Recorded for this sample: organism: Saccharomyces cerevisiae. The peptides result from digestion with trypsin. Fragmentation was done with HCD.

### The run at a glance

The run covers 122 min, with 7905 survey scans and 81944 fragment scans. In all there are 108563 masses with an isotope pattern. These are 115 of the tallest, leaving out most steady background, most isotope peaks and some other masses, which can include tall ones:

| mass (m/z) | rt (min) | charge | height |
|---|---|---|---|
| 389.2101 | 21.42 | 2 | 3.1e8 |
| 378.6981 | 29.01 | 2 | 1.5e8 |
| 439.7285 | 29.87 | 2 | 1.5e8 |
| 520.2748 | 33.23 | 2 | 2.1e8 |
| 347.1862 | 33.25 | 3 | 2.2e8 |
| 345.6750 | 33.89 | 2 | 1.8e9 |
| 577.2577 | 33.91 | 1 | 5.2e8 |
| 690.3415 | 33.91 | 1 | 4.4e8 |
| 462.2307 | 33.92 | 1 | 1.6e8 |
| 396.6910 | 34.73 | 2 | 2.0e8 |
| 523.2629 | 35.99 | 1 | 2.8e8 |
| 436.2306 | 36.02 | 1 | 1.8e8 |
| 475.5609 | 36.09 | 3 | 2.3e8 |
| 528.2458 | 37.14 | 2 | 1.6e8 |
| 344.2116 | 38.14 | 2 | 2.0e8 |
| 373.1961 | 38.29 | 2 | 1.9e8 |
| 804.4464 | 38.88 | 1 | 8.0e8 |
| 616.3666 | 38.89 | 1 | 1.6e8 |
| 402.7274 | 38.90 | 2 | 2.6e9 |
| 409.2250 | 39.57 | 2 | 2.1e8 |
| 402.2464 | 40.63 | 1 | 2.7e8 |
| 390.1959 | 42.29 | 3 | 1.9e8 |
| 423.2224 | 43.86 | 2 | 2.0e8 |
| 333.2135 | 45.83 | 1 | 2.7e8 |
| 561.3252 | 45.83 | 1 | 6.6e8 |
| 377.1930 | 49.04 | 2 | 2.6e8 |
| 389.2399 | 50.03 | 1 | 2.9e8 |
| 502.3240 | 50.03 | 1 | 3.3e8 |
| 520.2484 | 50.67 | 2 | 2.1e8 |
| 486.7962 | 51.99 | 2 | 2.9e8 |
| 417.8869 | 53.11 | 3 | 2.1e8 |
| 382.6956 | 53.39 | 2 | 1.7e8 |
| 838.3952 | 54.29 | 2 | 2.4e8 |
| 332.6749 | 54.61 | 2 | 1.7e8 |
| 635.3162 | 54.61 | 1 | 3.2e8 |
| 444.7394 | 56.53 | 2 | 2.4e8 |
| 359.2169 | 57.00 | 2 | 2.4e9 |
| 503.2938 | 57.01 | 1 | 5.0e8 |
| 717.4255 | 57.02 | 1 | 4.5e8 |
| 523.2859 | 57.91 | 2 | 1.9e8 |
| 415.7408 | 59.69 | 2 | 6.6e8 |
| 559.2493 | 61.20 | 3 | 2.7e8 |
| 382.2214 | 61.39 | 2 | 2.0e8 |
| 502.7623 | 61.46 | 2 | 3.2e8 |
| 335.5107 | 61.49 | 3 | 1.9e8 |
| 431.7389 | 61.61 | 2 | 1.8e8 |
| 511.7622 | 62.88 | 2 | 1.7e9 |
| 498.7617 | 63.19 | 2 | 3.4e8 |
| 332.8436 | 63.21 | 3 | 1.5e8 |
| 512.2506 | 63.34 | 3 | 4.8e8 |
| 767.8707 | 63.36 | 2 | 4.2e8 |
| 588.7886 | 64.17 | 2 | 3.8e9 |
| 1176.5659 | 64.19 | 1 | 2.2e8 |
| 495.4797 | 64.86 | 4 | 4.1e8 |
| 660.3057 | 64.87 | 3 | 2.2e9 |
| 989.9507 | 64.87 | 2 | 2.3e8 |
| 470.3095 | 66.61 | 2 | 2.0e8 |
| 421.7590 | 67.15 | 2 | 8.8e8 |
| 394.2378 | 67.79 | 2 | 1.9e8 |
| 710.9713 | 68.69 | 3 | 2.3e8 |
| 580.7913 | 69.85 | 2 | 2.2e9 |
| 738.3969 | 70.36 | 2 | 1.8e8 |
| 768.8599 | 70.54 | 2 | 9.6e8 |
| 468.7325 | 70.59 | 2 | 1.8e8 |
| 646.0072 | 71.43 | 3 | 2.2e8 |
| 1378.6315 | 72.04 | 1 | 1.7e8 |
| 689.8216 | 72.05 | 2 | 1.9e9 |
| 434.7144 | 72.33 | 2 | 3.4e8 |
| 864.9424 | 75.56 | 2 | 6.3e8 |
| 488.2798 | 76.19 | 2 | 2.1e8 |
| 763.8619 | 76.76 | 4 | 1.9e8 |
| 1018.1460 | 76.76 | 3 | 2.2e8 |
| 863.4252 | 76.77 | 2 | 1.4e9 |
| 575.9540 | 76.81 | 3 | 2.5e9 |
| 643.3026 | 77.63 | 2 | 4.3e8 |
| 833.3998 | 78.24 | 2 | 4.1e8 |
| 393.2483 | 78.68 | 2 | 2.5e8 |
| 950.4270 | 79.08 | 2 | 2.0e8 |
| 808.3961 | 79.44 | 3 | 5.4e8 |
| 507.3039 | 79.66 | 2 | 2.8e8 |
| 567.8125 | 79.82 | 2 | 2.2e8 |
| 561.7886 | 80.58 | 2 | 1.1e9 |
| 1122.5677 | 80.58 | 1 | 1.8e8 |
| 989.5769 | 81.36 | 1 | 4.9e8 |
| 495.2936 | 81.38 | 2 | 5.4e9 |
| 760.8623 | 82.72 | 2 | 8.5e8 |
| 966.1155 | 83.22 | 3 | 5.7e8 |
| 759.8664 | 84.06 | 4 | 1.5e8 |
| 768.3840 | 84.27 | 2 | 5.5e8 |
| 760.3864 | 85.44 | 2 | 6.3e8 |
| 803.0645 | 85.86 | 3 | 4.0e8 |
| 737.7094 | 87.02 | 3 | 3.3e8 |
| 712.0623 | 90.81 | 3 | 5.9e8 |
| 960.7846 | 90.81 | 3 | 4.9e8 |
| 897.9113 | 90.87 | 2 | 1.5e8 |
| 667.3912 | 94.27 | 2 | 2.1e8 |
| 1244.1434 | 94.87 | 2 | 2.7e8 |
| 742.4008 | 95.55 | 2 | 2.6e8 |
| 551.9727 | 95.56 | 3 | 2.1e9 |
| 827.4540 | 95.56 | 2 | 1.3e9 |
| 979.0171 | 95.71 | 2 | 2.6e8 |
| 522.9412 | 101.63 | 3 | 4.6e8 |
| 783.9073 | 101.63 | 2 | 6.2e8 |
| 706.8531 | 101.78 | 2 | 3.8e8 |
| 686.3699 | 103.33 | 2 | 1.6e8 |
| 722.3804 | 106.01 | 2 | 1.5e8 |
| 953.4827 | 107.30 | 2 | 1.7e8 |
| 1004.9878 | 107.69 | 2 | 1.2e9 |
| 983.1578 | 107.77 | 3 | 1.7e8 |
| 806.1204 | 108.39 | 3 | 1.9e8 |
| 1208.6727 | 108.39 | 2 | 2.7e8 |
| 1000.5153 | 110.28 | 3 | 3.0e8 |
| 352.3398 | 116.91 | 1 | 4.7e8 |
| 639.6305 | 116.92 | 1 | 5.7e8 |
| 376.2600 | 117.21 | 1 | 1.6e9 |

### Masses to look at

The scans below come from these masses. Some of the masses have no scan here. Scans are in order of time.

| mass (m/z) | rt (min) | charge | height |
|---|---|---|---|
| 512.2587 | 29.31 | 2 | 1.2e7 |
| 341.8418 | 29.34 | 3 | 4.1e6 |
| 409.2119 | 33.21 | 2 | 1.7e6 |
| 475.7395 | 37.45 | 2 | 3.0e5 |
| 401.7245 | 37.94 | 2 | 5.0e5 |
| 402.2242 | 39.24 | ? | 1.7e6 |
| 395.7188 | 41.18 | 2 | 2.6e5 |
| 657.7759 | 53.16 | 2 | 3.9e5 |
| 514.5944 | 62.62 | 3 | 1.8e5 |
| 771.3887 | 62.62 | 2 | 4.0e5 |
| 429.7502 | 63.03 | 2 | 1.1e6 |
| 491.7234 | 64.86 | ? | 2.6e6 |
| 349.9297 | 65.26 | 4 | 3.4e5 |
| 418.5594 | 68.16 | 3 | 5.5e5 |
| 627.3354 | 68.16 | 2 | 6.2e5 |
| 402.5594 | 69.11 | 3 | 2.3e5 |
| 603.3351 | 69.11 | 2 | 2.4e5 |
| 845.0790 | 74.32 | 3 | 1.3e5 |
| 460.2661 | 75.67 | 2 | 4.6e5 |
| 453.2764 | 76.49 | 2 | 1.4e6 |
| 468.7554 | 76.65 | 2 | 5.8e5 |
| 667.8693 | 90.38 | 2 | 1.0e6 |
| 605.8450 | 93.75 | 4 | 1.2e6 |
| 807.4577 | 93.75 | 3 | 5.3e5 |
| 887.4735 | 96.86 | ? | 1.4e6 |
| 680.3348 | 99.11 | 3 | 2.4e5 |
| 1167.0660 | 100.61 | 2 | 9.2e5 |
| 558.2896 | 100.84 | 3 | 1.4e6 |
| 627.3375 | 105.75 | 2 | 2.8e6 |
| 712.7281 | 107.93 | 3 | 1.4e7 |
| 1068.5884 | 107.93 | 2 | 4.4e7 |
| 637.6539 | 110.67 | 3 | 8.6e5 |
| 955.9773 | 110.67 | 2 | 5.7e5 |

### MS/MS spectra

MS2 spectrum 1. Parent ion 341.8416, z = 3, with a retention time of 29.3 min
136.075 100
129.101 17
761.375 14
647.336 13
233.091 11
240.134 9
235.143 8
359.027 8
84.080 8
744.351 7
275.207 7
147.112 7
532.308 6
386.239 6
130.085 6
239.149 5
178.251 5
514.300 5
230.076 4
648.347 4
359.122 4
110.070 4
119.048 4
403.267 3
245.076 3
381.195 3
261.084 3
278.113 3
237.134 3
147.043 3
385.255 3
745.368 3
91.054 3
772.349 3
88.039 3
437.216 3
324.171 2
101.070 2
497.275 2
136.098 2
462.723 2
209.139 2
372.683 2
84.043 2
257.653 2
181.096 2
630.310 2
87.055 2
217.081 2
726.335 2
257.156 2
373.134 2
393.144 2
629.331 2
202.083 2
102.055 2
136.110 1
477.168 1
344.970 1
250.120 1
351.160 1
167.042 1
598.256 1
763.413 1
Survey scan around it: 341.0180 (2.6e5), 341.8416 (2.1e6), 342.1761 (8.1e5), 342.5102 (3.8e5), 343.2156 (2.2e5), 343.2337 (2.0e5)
Fragment assignments:
147.112 → y1
275.207 → y2
403.267 → y3
532.308 → y4
647.336 → y5
324.171 → y5^2+
761.375 → y6
381.195 → y6^2+
462.723 → y7^2+
129.101 → y1-H2O
130.085 → y1-NH3
385.255 → y3-H2O
386.239 → y3-NH3
514.300 → y4-H2O
257.653 → y4-H2O^2+
629.331 → y5-H2O
630.310 → y5-NH3
744.351 → y6-NH3
372.683 → y6-NH3^2+
235.143 → a2
202.083 → int(ND-CO)
217.081 → int(DE-CO)
230.076 → int(ND)
245.076 → int(DE)
250.120 → int(YN-CO)
278.113 → int(YN)
359.122 → int(NDE)
373.134 → int(DEQ)
84.043 → imm. E-H2O
84.080 → imm. K-NH3
87.055 → imm. N
88.039 → imm. D
101.070 → imm. Q
102.055 → imm. E
136.075 → imm. Y
Matches:
1. VYNDEQKK (confident)

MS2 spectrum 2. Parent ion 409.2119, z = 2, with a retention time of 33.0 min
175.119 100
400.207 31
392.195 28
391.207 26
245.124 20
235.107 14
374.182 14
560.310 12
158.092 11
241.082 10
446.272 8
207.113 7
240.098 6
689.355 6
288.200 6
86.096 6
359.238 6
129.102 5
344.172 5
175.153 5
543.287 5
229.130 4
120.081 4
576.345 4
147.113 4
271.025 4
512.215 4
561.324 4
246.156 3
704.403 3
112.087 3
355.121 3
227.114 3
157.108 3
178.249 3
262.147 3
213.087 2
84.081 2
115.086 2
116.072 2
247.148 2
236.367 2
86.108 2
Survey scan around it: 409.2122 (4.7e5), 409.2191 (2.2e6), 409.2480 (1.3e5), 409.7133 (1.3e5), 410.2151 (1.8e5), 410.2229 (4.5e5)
Fragment assignments:
175.119 → y1
246.156 → y2
359.238 → y3
446.272 → y4
560.310 → y5
689.355 → y6
157.108 → y1-H2O
158.092 → y1-NH3
229.130 → y2-NH3
543.287 → y5-NH3
240.098 → b2-H2O
241.082 → b2-NH3
355.121 → b3-NH3
400.207 → parent-H2O^2+
86.096 → imm. L/I
112.087 → imm. R-NH3
Matches:
1. QENSLAR (confident)

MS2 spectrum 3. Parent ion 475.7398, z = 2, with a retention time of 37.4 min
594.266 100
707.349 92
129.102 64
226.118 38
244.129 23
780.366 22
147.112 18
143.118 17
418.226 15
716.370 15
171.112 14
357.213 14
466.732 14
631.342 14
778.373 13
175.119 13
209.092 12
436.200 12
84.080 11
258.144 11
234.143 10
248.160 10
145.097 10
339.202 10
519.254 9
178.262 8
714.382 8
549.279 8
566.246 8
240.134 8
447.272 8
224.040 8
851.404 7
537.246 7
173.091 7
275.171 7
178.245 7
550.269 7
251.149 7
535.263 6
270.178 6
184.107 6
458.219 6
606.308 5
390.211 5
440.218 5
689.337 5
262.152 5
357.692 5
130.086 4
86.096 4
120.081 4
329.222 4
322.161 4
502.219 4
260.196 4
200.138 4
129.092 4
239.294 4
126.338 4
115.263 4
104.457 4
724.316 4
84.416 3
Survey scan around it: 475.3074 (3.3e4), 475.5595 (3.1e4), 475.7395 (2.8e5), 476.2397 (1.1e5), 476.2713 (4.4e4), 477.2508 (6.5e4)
Fragment assignments:
175.119 → y1
262.152 → y2
436.200 → y3
537.246 → y4
594.266 → y5
707.349 → y6
418.226 → y7^2+
244.129 → b2
357.213 → b3
258.144 → b5^2+
226.118 → b2-H2O
339.202 → b3-H2O
329.222 → a3
466.732 → parent-H2O^2+
143.118 → int(LG-CO)
171.112 → int(LG)
84.080 → imm. K-NH3
86.096 → imm. L/I
Matches:
1. DKLGTC[+71.0371]SR (fairly confident)

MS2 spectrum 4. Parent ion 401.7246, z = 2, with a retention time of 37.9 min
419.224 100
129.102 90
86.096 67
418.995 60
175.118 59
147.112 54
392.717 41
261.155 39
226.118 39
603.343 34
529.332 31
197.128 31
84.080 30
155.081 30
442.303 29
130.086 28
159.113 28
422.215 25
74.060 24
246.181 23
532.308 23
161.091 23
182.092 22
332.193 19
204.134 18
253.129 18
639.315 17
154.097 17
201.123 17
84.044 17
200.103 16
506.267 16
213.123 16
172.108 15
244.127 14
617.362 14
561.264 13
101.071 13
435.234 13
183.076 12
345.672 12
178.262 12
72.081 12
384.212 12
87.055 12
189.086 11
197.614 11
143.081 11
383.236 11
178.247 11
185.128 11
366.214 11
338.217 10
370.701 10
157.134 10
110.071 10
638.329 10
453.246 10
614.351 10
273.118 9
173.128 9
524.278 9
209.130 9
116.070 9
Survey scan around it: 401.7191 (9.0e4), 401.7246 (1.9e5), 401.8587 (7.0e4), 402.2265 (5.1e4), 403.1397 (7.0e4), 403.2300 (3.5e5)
Fragment assignments:
147.112 → y1
261.155 → y2
332.193 → y3
419.224 → y4
532.308 → y5
603.343 → y6
200.103 → b2
129.102 → y1-H2O
130.086 → y1-NH3
244.127 → y2-NH3
182.092 → b2-H2O
183.076 → b2-NH3
253.129 → b3-H2O
366.214 → b4-H2O
453.246 → b5-H2O
524.278 → b6-H2O
638.329 → b7-H2O
639.315 → b7-NH3
101.071 → a1
172.108 → a2
392.717 → parent-H2O^2+
273.118 → int(SAN)
84.044 → imm. Q-NH3
84.080 → imm. K-NH3
86.096 → imm. L/I
87.055 → imm. N
Matches:
1. QAALSANK (confident)

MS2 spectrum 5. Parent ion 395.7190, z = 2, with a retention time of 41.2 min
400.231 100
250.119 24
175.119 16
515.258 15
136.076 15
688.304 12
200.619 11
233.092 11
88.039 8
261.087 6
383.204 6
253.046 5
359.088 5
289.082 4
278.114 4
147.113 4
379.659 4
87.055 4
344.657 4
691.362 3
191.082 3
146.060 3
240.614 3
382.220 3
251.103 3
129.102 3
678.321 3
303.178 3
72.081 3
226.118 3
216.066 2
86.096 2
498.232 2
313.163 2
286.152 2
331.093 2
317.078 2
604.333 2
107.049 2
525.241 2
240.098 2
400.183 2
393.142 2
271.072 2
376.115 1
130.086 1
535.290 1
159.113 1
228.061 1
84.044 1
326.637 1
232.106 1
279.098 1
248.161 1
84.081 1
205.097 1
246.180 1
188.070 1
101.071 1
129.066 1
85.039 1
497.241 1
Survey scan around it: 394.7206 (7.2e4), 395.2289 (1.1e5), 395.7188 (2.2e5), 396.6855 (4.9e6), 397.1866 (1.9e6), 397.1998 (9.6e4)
Fragment assignments:
147.113 → y1
604.333 → y5
691.362 → y6
129.102 → y1-H2O
130.086 → y1-NH3
159.113 → a2
72.081 → imm. V
84.044 → imm. E-H2O
84.081 → imm. K-NH3
86.096 → imm. L/I
101.071 → imm. Q
Matches:
1. VSSQLEK (tentative)

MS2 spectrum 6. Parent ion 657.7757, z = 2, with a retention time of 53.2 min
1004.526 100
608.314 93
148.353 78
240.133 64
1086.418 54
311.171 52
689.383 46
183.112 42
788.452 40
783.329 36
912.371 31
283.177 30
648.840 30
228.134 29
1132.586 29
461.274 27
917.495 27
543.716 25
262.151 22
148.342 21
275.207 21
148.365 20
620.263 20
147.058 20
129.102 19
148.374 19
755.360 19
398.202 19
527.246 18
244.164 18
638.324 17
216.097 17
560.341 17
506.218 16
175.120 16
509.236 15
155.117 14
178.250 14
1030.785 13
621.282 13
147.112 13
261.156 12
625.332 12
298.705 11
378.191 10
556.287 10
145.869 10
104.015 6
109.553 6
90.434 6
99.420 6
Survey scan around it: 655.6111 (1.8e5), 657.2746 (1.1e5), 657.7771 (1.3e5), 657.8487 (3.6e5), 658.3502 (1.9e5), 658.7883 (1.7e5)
Fragment assignments:
175.120 → y1
262.151 → y2
506.218 → y4
620.263 → y5
783.329 → y6
912.371 → y7
1086.418 → y8
543.716 → y8^2+
228.134 → b3
Matches:
1. AGVC[+71.0371]EYNEDSR selected as M+1 (fairly confident)

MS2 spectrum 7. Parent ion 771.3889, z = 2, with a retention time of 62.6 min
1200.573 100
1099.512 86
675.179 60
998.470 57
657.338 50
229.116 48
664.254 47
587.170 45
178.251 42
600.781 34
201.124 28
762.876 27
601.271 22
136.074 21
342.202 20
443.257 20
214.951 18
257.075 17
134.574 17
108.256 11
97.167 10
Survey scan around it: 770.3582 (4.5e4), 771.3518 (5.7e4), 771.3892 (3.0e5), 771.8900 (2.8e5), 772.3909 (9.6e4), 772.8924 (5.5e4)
Fragment assignments:
998.470 → y8
1099.512 → y9
1200.573 → y10
600.781 → y10^2+
657.338 → y11^2+
229.116 → b2
342.202 → b3
443.257 → b4
201.124 → a2
762.876 → parent-NH3^2+
136.074 → imm. Y
Matches:
1. IDITTTNSYEKEK (fairly confident)

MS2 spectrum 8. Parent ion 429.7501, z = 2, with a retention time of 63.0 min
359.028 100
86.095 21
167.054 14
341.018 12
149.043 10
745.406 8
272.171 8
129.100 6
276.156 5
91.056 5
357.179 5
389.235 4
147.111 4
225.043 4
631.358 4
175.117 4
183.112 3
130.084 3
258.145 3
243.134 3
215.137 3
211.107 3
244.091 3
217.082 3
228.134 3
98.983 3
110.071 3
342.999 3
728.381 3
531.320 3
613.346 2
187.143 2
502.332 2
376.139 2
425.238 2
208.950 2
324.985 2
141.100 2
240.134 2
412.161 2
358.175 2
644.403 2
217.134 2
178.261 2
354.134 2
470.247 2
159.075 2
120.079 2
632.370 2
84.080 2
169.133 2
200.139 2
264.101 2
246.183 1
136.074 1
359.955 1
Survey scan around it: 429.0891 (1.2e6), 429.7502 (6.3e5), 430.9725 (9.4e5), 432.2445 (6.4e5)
Fragment assignments:
147.111 → y1
276.156 → y2
389.235 → y3
502.332 → y4
631.358 → y5
745.406 → y6
228.134 → b2
357.179 → b3
129.100 → y1-H2O
130.084 → y1-NH3
258.145 → y2-H2O
613.346 → y5-H2O
728.381 → y6-NH3
211.107 → b2-NH3
200.139 → a2
84.080 → imm. K-NH3
86.095 → imm. L/I
Matches:
1. LNELIEK (confident)

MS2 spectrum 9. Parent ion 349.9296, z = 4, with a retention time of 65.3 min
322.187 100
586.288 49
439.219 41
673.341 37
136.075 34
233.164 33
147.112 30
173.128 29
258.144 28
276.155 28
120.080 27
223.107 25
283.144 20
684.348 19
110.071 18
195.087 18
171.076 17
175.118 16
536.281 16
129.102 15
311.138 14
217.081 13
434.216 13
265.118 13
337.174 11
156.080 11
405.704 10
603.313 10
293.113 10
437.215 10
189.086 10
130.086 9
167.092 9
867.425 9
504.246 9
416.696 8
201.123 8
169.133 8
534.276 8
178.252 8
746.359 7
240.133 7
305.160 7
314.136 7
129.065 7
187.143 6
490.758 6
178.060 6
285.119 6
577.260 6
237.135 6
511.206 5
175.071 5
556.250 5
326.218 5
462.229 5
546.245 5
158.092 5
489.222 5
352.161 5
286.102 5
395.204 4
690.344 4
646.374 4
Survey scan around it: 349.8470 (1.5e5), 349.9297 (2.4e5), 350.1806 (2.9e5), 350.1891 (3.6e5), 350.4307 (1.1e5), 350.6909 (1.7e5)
Fragment assignments:
175.118 → y1
322.187 → y2
437.215 → y3
536.281 → y4
673.341 → y5
337.174 → y5^2+
405.704 → y6^2+
867.425 → y7
434.216 → y7^2+
490.758 → y8^2+
534.276 → y9^2+
158.092 → y1-NH3
305.160 → y2-NH3
187.143 → a2
240.133 → int(SLG-H2O)
258.144 → int(SLG)
352.161 → int(HVD)
395.204 → int(SLGH)
489.222 → int(HHVD)
110.071 → imm. H
120.080 → imm. F
Matches:
1. LTDSLGHHVDFR (confident)

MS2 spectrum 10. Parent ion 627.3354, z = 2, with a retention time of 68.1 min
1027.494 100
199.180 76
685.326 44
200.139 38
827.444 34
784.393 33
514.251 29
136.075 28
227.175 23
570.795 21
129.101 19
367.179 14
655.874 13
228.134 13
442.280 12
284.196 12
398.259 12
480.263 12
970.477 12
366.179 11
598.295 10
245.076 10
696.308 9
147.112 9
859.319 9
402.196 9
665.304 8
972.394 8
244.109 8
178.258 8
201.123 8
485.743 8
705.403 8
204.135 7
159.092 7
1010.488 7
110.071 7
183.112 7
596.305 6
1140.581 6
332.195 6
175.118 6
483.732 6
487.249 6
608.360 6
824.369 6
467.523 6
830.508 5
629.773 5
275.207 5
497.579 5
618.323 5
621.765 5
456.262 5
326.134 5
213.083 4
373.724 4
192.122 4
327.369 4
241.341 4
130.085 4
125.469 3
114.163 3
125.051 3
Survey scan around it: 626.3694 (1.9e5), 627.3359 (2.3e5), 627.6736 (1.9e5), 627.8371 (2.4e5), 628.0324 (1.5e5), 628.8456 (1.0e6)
Fragment assignments:
147.112 → y1
204.135 → y2
332.195 → y3
598.295 → y5
685.326 → y6
784.393 → y7
970.477 → y8
485.743 → y8^2+
1027.494 → y9
514.251 → y9^2+
1140.581 → y10
570.795 → y10^2+
227.175 → b2
284.196 → b3
129.101 → y1-H2O
130.085 → y1-NH3
199.180 → a2
618.323 → parent-H2O^2+
244.109 → int(GW)
456.262 → int(IGWV)
110.071 → imm. H
159.092 → imm. W
Matches:
1. IIGWVSHEQGK (confident)

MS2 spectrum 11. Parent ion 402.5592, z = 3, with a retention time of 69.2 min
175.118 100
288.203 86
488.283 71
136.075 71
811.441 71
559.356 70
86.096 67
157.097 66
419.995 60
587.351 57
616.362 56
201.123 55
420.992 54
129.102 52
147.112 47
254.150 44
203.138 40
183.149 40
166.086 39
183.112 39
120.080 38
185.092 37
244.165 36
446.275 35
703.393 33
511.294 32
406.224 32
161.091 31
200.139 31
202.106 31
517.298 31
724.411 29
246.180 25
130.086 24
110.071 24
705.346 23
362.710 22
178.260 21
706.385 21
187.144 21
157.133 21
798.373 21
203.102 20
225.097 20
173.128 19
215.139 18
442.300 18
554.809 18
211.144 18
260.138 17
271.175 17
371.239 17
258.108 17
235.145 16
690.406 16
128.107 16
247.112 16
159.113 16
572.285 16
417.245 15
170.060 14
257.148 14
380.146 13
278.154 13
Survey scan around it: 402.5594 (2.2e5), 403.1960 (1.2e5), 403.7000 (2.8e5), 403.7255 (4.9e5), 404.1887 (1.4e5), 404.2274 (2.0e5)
Fragment assignments:
175.118 → y1
288.203 → y2
417.245 → y3
488.283 → y4
587.351 → y5
724.411 → y6
362.710 → y6^2+
811.441 → y7
406.224 → y7^2+
511.294 → y9^2+
554.809 → y10^2+
185.092 → b2
271.175 → y2-NH3
157.097 → a2
254.150 → a3
86.096 → imm. L/I
110.071 → imm. H
Matches:
1. PSPISHVAEIR (confident)

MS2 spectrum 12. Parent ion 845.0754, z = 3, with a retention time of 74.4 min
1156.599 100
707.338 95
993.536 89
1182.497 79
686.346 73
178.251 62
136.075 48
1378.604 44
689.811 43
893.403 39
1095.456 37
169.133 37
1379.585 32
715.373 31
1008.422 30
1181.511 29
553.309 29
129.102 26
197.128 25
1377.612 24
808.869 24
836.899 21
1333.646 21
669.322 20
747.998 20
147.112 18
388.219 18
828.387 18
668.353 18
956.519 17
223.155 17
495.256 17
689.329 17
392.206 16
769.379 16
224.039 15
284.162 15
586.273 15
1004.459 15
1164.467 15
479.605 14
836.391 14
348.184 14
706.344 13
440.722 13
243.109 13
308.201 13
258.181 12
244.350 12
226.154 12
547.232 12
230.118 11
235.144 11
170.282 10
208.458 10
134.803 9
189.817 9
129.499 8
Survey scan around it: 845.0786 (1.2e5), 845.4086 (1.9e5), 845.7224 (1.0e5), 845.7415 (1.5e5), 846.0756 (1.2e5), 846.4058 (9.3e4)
Fragment assignments:
147.112 → y1
348.184 → y3
495.256 → y4
707.338 → y6
836.391 → y7
893.403 → y8
1181.511 → y11
1377.612 → y13
689.329 → y13^2+
388.219 → b4
686.346 → b7
392.206 → b8^2+
440.722 → b9^2+
993.536 → b10
1156.599 → b11
129.102 → y1-H2O
1164.467 → y11-NH3
669.322 → b7-NH3
668.353 → b13-NH3^2+
169.133 → int(PV-CO)
197.128 → int(PV)
284.162 → int(PVS)
136.075 → imm. Y
Matches:
1. KSTAPSNPPIYPVSSNGEPDFSNK (confident)

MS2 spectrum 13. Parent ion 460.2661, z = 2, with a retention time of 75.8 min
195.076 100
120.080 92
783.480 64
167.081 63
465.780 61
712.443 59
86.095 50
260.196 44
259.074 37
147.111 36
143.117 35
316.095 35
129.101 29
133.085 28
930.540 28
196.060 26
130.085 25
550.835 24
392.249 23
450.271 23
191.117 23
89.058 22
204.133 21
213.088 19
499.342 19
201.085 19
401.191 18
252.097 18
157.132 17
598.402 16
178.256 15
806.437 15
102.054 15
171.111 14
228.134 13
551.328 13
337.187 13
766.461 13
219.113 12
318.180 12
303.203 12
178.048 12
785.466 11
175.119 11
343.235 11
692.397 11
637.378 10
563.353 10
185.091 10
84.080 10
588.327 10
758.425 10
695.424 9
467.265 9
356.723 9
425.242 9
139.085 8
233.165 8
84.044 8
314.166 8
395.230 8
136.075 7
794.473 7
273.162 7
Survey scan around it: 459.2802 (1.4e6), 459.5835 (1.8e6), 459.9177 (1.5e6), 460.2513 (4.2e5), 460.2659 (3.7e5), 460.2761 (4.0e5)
Fragment assignments:
147.111 → y1
204.133 → y2
303.203 → y3
450.271 → y4
563.353 → y5
692.397 → y6
806.437 → y7
228.134 → b2
129.101 → y1-H2O
130.085 → y1-NH3
84.044 → imm. E-H2O
84.080 → imm. K-NH3
86.095 → imm. L/I
102.054 → imm. E
120.080 → imm. F
Matches:
1. LNEIFVGK (confident)

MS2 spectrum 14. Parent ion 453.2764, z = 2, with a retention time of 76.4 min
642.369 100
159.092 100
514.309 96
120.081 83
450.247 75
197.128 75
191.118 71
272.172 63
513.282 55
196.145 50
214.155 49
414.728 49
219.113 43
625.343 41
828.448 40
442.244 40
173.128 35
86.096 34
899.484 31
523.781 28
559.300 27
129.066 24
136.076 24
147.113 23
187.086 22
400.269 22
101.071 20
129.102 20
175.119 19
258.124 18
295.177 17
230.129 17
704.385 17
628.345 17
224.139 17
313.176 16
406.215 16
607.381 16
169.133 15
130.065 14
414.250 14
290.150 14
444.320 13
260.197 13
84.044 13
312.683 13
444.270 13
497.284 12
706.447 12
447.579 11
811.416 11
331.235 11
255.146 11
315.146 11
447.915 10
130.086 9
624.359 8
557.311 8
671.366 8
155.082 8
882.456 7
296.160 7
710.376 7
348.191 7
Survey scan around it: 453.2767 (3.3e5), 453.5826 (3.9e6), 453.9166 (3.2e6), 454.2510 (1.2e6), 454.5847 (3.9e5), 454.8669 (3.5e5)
Fragment assignments:
147.113 → y1
260.197 → y2
331.235 → y3
444.320 → y4
607.381 → y5
706.447 → y6
129.102 → y1-H2O
130.086 → y1-NH3
557.311 → b5-H2O
628.345 → b6-H2O
101.071 → a1
444.270 → parent-H2O^2+
84.044 → imm. Q-NH3
86.096 → imm. L/I
136.076 → imm. Y
Matches:
1. QAVYLAIK (fairly confident)
Probable second peptide in the scan: QIAFAWQNKPR (3+), giving y1 175.119, y2 272.172, y3 400.269, y4 514.309, y5 642.369, y6 828.448, y7 899.484

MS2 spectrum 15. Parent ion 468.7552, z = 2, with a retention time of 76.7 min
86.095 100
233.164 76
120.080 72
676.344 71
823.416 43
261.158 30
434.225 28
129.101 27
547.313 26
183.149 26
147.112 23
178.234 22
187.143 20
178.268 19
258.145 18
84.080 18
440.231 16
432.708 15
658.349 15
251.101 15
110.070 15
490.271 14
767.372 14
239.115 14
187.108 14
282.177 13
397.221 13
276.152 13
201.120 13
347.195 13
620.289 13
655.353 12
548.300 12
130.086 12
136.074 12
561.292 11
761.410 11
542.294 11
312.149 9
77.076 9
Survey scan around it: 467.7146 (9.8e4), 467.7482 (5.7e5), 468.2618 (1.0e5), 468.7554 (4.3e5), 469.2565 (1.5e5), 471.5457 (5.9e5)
Fragment assignments:
147.112 → y1
276.152 → y2
347.195 → y3
434.225 → y4
547.313 → y5
676.344 → y6
823.416 → y7
261.158 → b2
129.101 → y1-H2O
130.086 → y1-NH3
258.145 → y2-H2O
658.349 → y6-H2O
233.164 → a2
201.120 → int(IS)
84.080 → imm. K-NH3
86.095 → imm. L/I
120.080 → imm. F
Matches:
1. LFEISAEK (confident)

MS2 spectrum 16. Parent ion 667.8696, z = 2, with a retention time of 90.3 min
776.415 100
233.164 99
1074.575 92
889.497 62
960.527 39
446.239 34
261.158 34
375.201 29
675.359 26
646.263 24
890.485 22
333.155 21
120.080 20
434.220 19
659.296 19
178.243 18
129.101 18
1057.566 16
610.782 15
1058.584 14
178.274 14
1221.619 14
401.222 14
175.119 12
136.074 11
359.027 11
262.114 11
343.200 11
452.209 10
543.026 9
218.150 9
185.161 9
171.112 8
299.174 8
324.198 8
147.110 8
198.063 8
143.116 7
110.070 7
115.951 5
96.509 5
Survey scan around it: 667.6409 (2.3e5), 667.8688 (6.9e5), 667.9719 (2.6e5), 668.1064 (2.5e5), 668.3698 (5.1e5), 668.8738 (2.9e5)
Fragment assignments:
218.150 → y2
434.220 → y4
675.359 → y6
776.415 → y7
889.497 → y8
960.527 → y9
1074.575 → y10
261.158 → b2
375.201 → b3
446.239 → b4
129.101 → y1-H2O
1057.566 → y10-NH3
233.164 → a2
333.155 → int(FNA)
120.080 → imm. F
Matches:
1. IFNAITQLSEAK (confident)

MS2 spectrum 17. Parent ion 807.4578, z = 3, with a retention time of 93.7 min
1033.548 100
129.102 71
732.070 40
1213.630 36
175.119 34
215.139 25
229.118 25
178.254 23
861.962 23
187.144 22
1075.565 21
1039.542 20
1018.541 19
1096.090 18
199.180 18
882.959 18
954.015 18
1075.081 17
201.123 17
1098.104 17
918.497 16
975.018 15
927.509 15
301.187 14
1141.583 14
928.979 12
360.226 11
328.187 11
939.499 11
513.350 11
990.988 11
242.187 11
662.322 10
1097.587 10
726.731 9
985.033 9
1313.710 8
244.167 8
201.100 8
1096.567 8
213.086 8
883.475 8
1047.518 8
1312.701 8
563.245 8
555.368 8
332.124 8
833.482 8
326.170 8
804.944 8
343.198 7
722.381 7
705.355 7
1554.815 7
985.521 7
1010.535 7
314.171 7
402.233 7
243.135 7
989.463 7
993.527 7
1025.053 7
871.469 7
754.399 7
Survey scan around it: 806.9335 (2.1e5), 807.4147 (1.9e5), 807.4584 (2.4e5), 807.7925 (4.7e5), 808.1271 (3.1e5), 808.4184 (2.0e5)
Fragment assignments:
402.233 → y4
1213.630 → y11
1312.701 → y12
1554.815 → y14
927.509 → y17^2+
1033.548 → y19^2+
1097.587 → y20^2+
732.070 → y20^3+
129.102 → y1-H2O
861.962 → y16-H2O^2+
918.497 → y17-H2O^2+
199.180 → a2
326.170 → int(PDL)
1313.710 → y12 M+1
Matches:
1. LLKPDLSVELVPLRDVC[+71.0371]GPTGK (fairly confident)

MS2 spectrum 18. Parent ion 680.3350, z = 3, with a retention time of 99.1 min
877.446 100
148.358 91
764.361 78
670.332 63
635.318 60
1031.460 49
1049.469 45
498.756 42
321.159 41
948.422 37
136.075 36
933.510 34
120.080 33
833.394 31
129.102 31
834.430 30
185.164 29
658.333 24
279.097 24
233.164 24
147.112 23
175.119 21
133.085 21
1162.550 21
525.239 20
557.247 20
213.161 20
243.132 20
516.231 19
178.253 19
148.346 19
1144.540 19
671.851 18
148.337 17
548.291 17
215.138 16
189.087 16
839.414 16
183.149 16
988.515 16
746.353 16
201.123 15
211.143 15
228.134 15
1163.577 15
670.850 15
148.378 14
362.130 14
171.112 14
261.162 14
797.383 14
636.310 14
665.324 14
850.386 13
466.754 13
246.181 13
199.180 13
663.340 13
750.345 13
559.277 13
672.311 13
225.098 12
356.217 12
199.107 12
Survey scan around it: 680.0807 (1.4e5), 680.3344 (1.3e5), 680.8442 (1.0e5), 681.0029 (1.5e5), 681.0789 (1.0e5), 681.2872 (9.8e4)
Fragment assignments:
147.112 → y1
321.159 → y2
548.291 → y4
635.318 → y5
764.361 → y6
877.446 → y7
225.098 → b2
557.247 → b5
670.332 → b6
833.394 → b7
948.422 → b8
1049.469 → b9
525.239 → b9^2+
1162.550 → b10
746.353 → b13^2+
129.102 → y1-H2O
1031.460 → b9-H2O
516.231 → b9-H2O^2+
1144.540 → b10-H2O
215.138 → int(TL)
228.134 → int(NL)
243.132 → int(LE)
279.097 → int(YD)
356.217 → int(LLE)
120.080 → imm. F
136.075 → imm. Y
Matches:
1. SHFNALYDTLLESNLC[+71.0371]K (fairly confident)

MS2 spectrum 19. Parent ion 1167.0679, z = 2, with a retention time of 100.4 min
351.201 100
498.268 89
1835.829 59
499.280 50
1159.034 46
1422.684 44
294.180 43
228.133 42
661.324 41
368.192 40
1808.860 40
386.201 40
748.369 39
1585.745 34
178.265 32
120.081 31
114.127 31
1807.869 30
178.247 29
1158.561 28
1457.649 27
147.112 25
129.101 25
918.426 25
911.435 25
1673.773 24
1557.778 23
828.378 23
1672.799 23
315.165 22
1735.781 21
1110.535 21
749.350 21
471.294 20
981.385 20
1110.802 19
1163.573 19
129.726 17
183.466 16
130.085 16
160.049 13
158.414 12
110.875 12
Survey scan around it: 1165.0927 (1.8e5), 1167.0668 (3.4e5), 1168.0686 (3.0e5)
Fragment assignments:
147.112 → y1
294.180 → y2
351.201 → y3
498.268 → y4
661.324 → y5
748.369 → y6
911.435 → y7
1735.781 → y13
1110.535 → y18^2+
228.133 → b2
315.165 → b3
386.201 → b4
499.280 → b5
1422.684 → b12
1585.745 → b13
1672.799 → b14
1835.829 → b15
918.426 → b15^2+
129.101 → y1-H2O
130.085 → y1-NH3
368.192 → b4-H2O
828.378 → b14-NH3^2+
1158.561 → parent-NH3^2+
120.081 → imm. F
Matches:
1. LNSAIVYDRDFQYSYFGFK (confident)

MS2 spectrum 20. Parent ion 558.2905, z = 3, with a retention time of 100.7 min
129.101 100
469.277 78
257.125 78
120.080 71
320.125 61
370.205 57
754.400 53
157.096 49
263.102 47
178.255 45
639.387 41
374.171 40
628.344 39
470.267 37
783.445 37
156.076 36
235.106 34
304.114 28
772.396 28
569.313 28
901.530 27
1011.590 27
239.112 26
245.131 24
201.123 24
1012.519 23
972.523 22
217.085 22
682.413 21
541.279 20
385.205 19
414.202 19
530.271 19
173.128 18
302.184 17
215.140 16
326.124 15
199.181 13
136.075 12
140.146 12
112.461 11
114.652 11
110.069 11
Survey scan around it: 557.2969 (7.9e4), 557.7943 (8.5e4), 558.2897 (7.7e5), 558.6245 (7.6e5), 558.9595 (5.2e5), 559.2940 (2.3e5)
Fragment assignments: no assignments
Matches: not identified

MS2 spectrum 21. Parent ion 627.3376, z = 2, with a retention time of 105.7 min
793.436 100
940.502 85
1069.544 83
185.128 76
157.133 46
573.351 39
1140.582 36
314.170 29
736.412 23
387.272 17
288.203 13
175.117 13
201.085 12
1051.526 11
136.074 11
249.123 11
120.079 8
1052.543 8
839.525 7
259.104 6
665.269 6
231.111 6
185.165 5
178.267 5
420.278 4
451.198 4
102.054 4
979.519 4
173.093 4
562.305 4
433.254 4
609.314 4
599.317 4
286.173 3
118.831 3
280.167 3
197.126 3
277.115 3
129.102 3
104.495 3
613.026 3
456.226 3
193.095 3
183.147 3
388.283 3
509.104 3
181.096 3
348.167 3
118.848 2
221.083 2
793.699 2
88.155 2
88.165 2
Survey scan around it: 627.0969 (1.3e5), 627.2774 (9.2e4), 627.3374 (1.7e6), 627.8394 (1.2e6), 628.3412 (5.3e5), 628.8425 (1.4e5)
Fragment assignments:
175.117 → y1
288.203 → y2
387.272 → y3
573.351 → y4
736.412 → y5
793.436 → y6
940.502 → y7
1069.544 → y8
1140.582 → y9
185.128 → b2
314.170 → b3
1051.526 → y8-H2O
157.133 → a2
286.173 → a3
173.093 → int(AE-CO)
201.085 → int(AE)
249.123 → int(EF-CO)
277.115 → int(EF)
562.305 → int(YWVL)
102.054 → imm. E
120.079 → imm. F
136.074 → imm. Y
Matches:
1. LAEFGYWVLR (confident)

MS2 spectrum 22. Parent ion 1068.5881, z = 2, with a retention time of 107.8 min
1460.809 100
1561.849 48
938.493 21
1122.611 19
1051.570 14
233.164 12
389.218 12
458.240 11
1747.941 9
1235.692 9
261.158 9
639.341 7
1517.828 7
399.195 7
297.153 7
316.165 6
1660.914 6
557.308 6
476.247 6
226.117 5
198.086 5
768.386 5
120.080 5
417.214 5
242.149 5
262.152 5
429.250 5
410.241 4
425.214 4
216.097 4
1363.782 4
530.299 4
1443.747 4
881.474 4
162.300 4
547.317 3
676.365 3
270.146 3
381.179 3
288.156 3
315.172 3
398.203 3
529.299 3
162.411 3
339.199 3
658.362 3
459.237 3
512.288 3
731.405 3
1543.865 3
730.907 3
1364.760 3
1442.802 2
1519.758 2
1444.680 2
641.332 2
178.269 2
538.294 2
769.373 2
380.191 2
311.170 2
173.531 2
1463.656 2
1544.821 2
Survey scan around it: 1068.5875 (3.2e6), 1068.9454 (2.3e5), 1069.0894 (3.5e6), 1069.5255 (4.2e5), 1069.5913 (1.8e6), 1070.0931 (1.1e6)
Fragment assignments:
262.152 → y2
425.214 → y3
538.294 → y4
639.341 → y5
768.386 → y6
881.474 → y7
938.493 → y8
1051.570 → y9
1122.611 → y10
1235.692 → y11
1363.782 → y12
1460.809 → y13
730.907 → y13^2+
1561.849 → y14
1660.914 → y15
1747.941 → y16
261.158 → b2
389.218 → b3
476.247 → b4
676.365 → b6
1442.802 → y13-H2O
1543.865 → y14-H2O
1544.821 → y14-NH3
458.240 → b4-H2O
557.308 → b5-H2O
658.362 → b6-H2O
233.164 → a2
198.086 → int(QS-H2O)
216.097 → int(QS)
226.117 → int(PQ)
242.149 → int(LQ)
270.146 → int(SVT-H2O)
288.156 → int(SVT)
339.199 → int(PQL)
410.241 → int(PQLA)
120.080 → imm. F
731.405 → y13^2+ M+1
Matches:
1. FLQSVTPQLALGLETLYSR (confident)

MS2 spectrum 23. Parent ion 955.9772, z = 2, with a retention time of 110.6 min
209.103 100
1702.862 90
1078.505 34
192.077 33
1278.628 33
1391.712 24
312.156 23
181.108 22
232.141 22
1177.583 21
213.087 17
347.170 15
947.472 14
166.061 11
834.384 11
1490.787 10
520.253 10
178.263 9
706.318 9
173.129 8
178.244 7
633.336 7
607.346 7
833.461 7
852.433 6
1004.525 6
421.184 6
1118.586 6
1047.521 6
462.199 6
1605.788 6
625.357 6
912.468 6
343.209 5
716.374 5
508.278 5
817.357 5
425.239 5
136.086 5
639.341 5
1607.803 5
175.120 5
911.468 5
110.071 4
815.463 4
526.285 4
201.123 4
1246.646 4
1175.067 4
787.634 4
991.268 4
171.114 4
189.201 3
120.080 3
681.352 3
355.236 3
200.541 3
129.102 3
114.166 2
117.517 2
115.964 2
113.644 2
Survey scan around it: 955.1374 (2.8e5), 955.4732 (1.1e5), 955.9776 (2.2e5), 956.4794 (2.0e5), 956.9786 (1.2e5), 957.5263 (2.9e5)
Fragment assignments:
175.120 → y1
232.141 → y2
347.170 → y3
462.199 → y4
706.318 → y6
834.384 → y7
947.472 → y8
1078.505 → y9
1177.583 → y10
1278.628 → y11
1391.712 → y12
1490.787 → y13
1605.788 → y14
1702.862 → y15
209.103 → b2
421.184 → b4
520.253 → b5
633.336 → b6
833.461 → b8
817.357 → y7-NH3
911.468 → y16-H2O^2+
716.374 → b7-H2O
181.108 → a2
173.129 → int(TV-CO)
201.123 → int(TV)
213.087 → int(PD)
312.156 → int(PDV)
425.239 → int(PDVL)
625.357 → int(PDVLTV)
110.071 → imm. H
Matches:
1. AHPDVLTVMLQMLDDGR (confident)

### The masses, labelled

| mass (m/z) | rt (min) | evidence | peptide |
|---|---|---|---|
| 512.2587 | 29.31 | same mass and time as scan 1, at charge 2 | VYNDEQKK |
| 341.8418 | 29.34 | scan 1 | VYNDEQKK |
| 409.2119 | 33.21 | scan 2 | QENSLAR |
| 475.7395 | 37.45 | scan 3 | DKLGTC[+71.0371]SR |
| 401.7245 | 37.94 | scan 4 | QAALSANK |
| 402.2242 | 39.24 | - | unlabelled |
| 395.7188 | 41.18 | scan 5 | VSSQLEK (uncertain) |
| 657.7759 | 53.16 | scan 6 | AGVC[+71.0371]EYNEDSR selected as M+1 |
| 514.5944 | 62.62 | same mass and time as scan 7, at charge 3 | IDITTTNSYEKEK |
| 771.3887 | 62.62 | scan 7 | IDITTTNSYEKEK |
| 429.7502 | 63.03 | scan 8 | LNELIEK |
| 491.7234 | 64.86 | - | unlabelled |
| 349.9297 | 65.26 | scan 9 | LTDSLGHHVDFR |
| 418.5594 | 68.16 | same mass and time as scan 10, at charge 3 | IIGWVSHEQGK |
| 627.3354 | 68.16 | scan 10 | IIGWVSHEQGK |
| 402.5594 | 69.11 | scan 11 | PSPISHVAEIR |
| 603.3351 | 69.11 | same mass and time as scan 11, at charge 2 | PSPISHVAEIR |
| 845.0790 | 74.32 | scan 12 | KSTAPSNPPIYPVSSNGEPDFSNK |
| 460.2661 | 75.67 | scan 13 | LNEIFVGK |
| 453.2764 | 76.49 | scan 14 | QAVYLAIK |
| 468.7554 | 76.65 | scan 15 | LFEISAEK |
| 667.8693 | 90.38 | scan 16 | IFNAITQLSEAK |
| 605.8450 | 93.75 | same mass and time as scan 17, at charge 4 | LLKPDLSVELVPLRDVC[+71.0371]GPTGK |
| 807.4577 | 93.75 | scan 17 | LLKPDLSVELVPLRDVC[+71.0371]GPTGK |
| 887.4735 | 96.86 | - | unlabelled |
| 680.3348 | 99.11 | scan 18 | SHFNALYDTLLESNLC[+71.0371]K |
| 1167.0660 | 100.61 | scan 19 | LNSAIVYDRDFQYSYFGFK |
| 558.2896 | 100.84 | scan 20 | unlabelled |
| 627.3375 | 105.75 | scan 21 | LAEFGYWVLR |
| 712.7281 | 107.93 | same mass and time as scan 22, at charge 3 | FLQSVTPQLALGLETLYSR |
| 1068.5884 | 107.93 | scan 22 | FLQSVTPQLALGLETLYSR |
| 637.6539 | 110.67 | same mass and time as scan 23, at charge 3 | AHPDVLTVMLQMLDDGR |
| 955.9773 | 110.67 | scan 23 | AHPDVLTVMLQMLDDGR |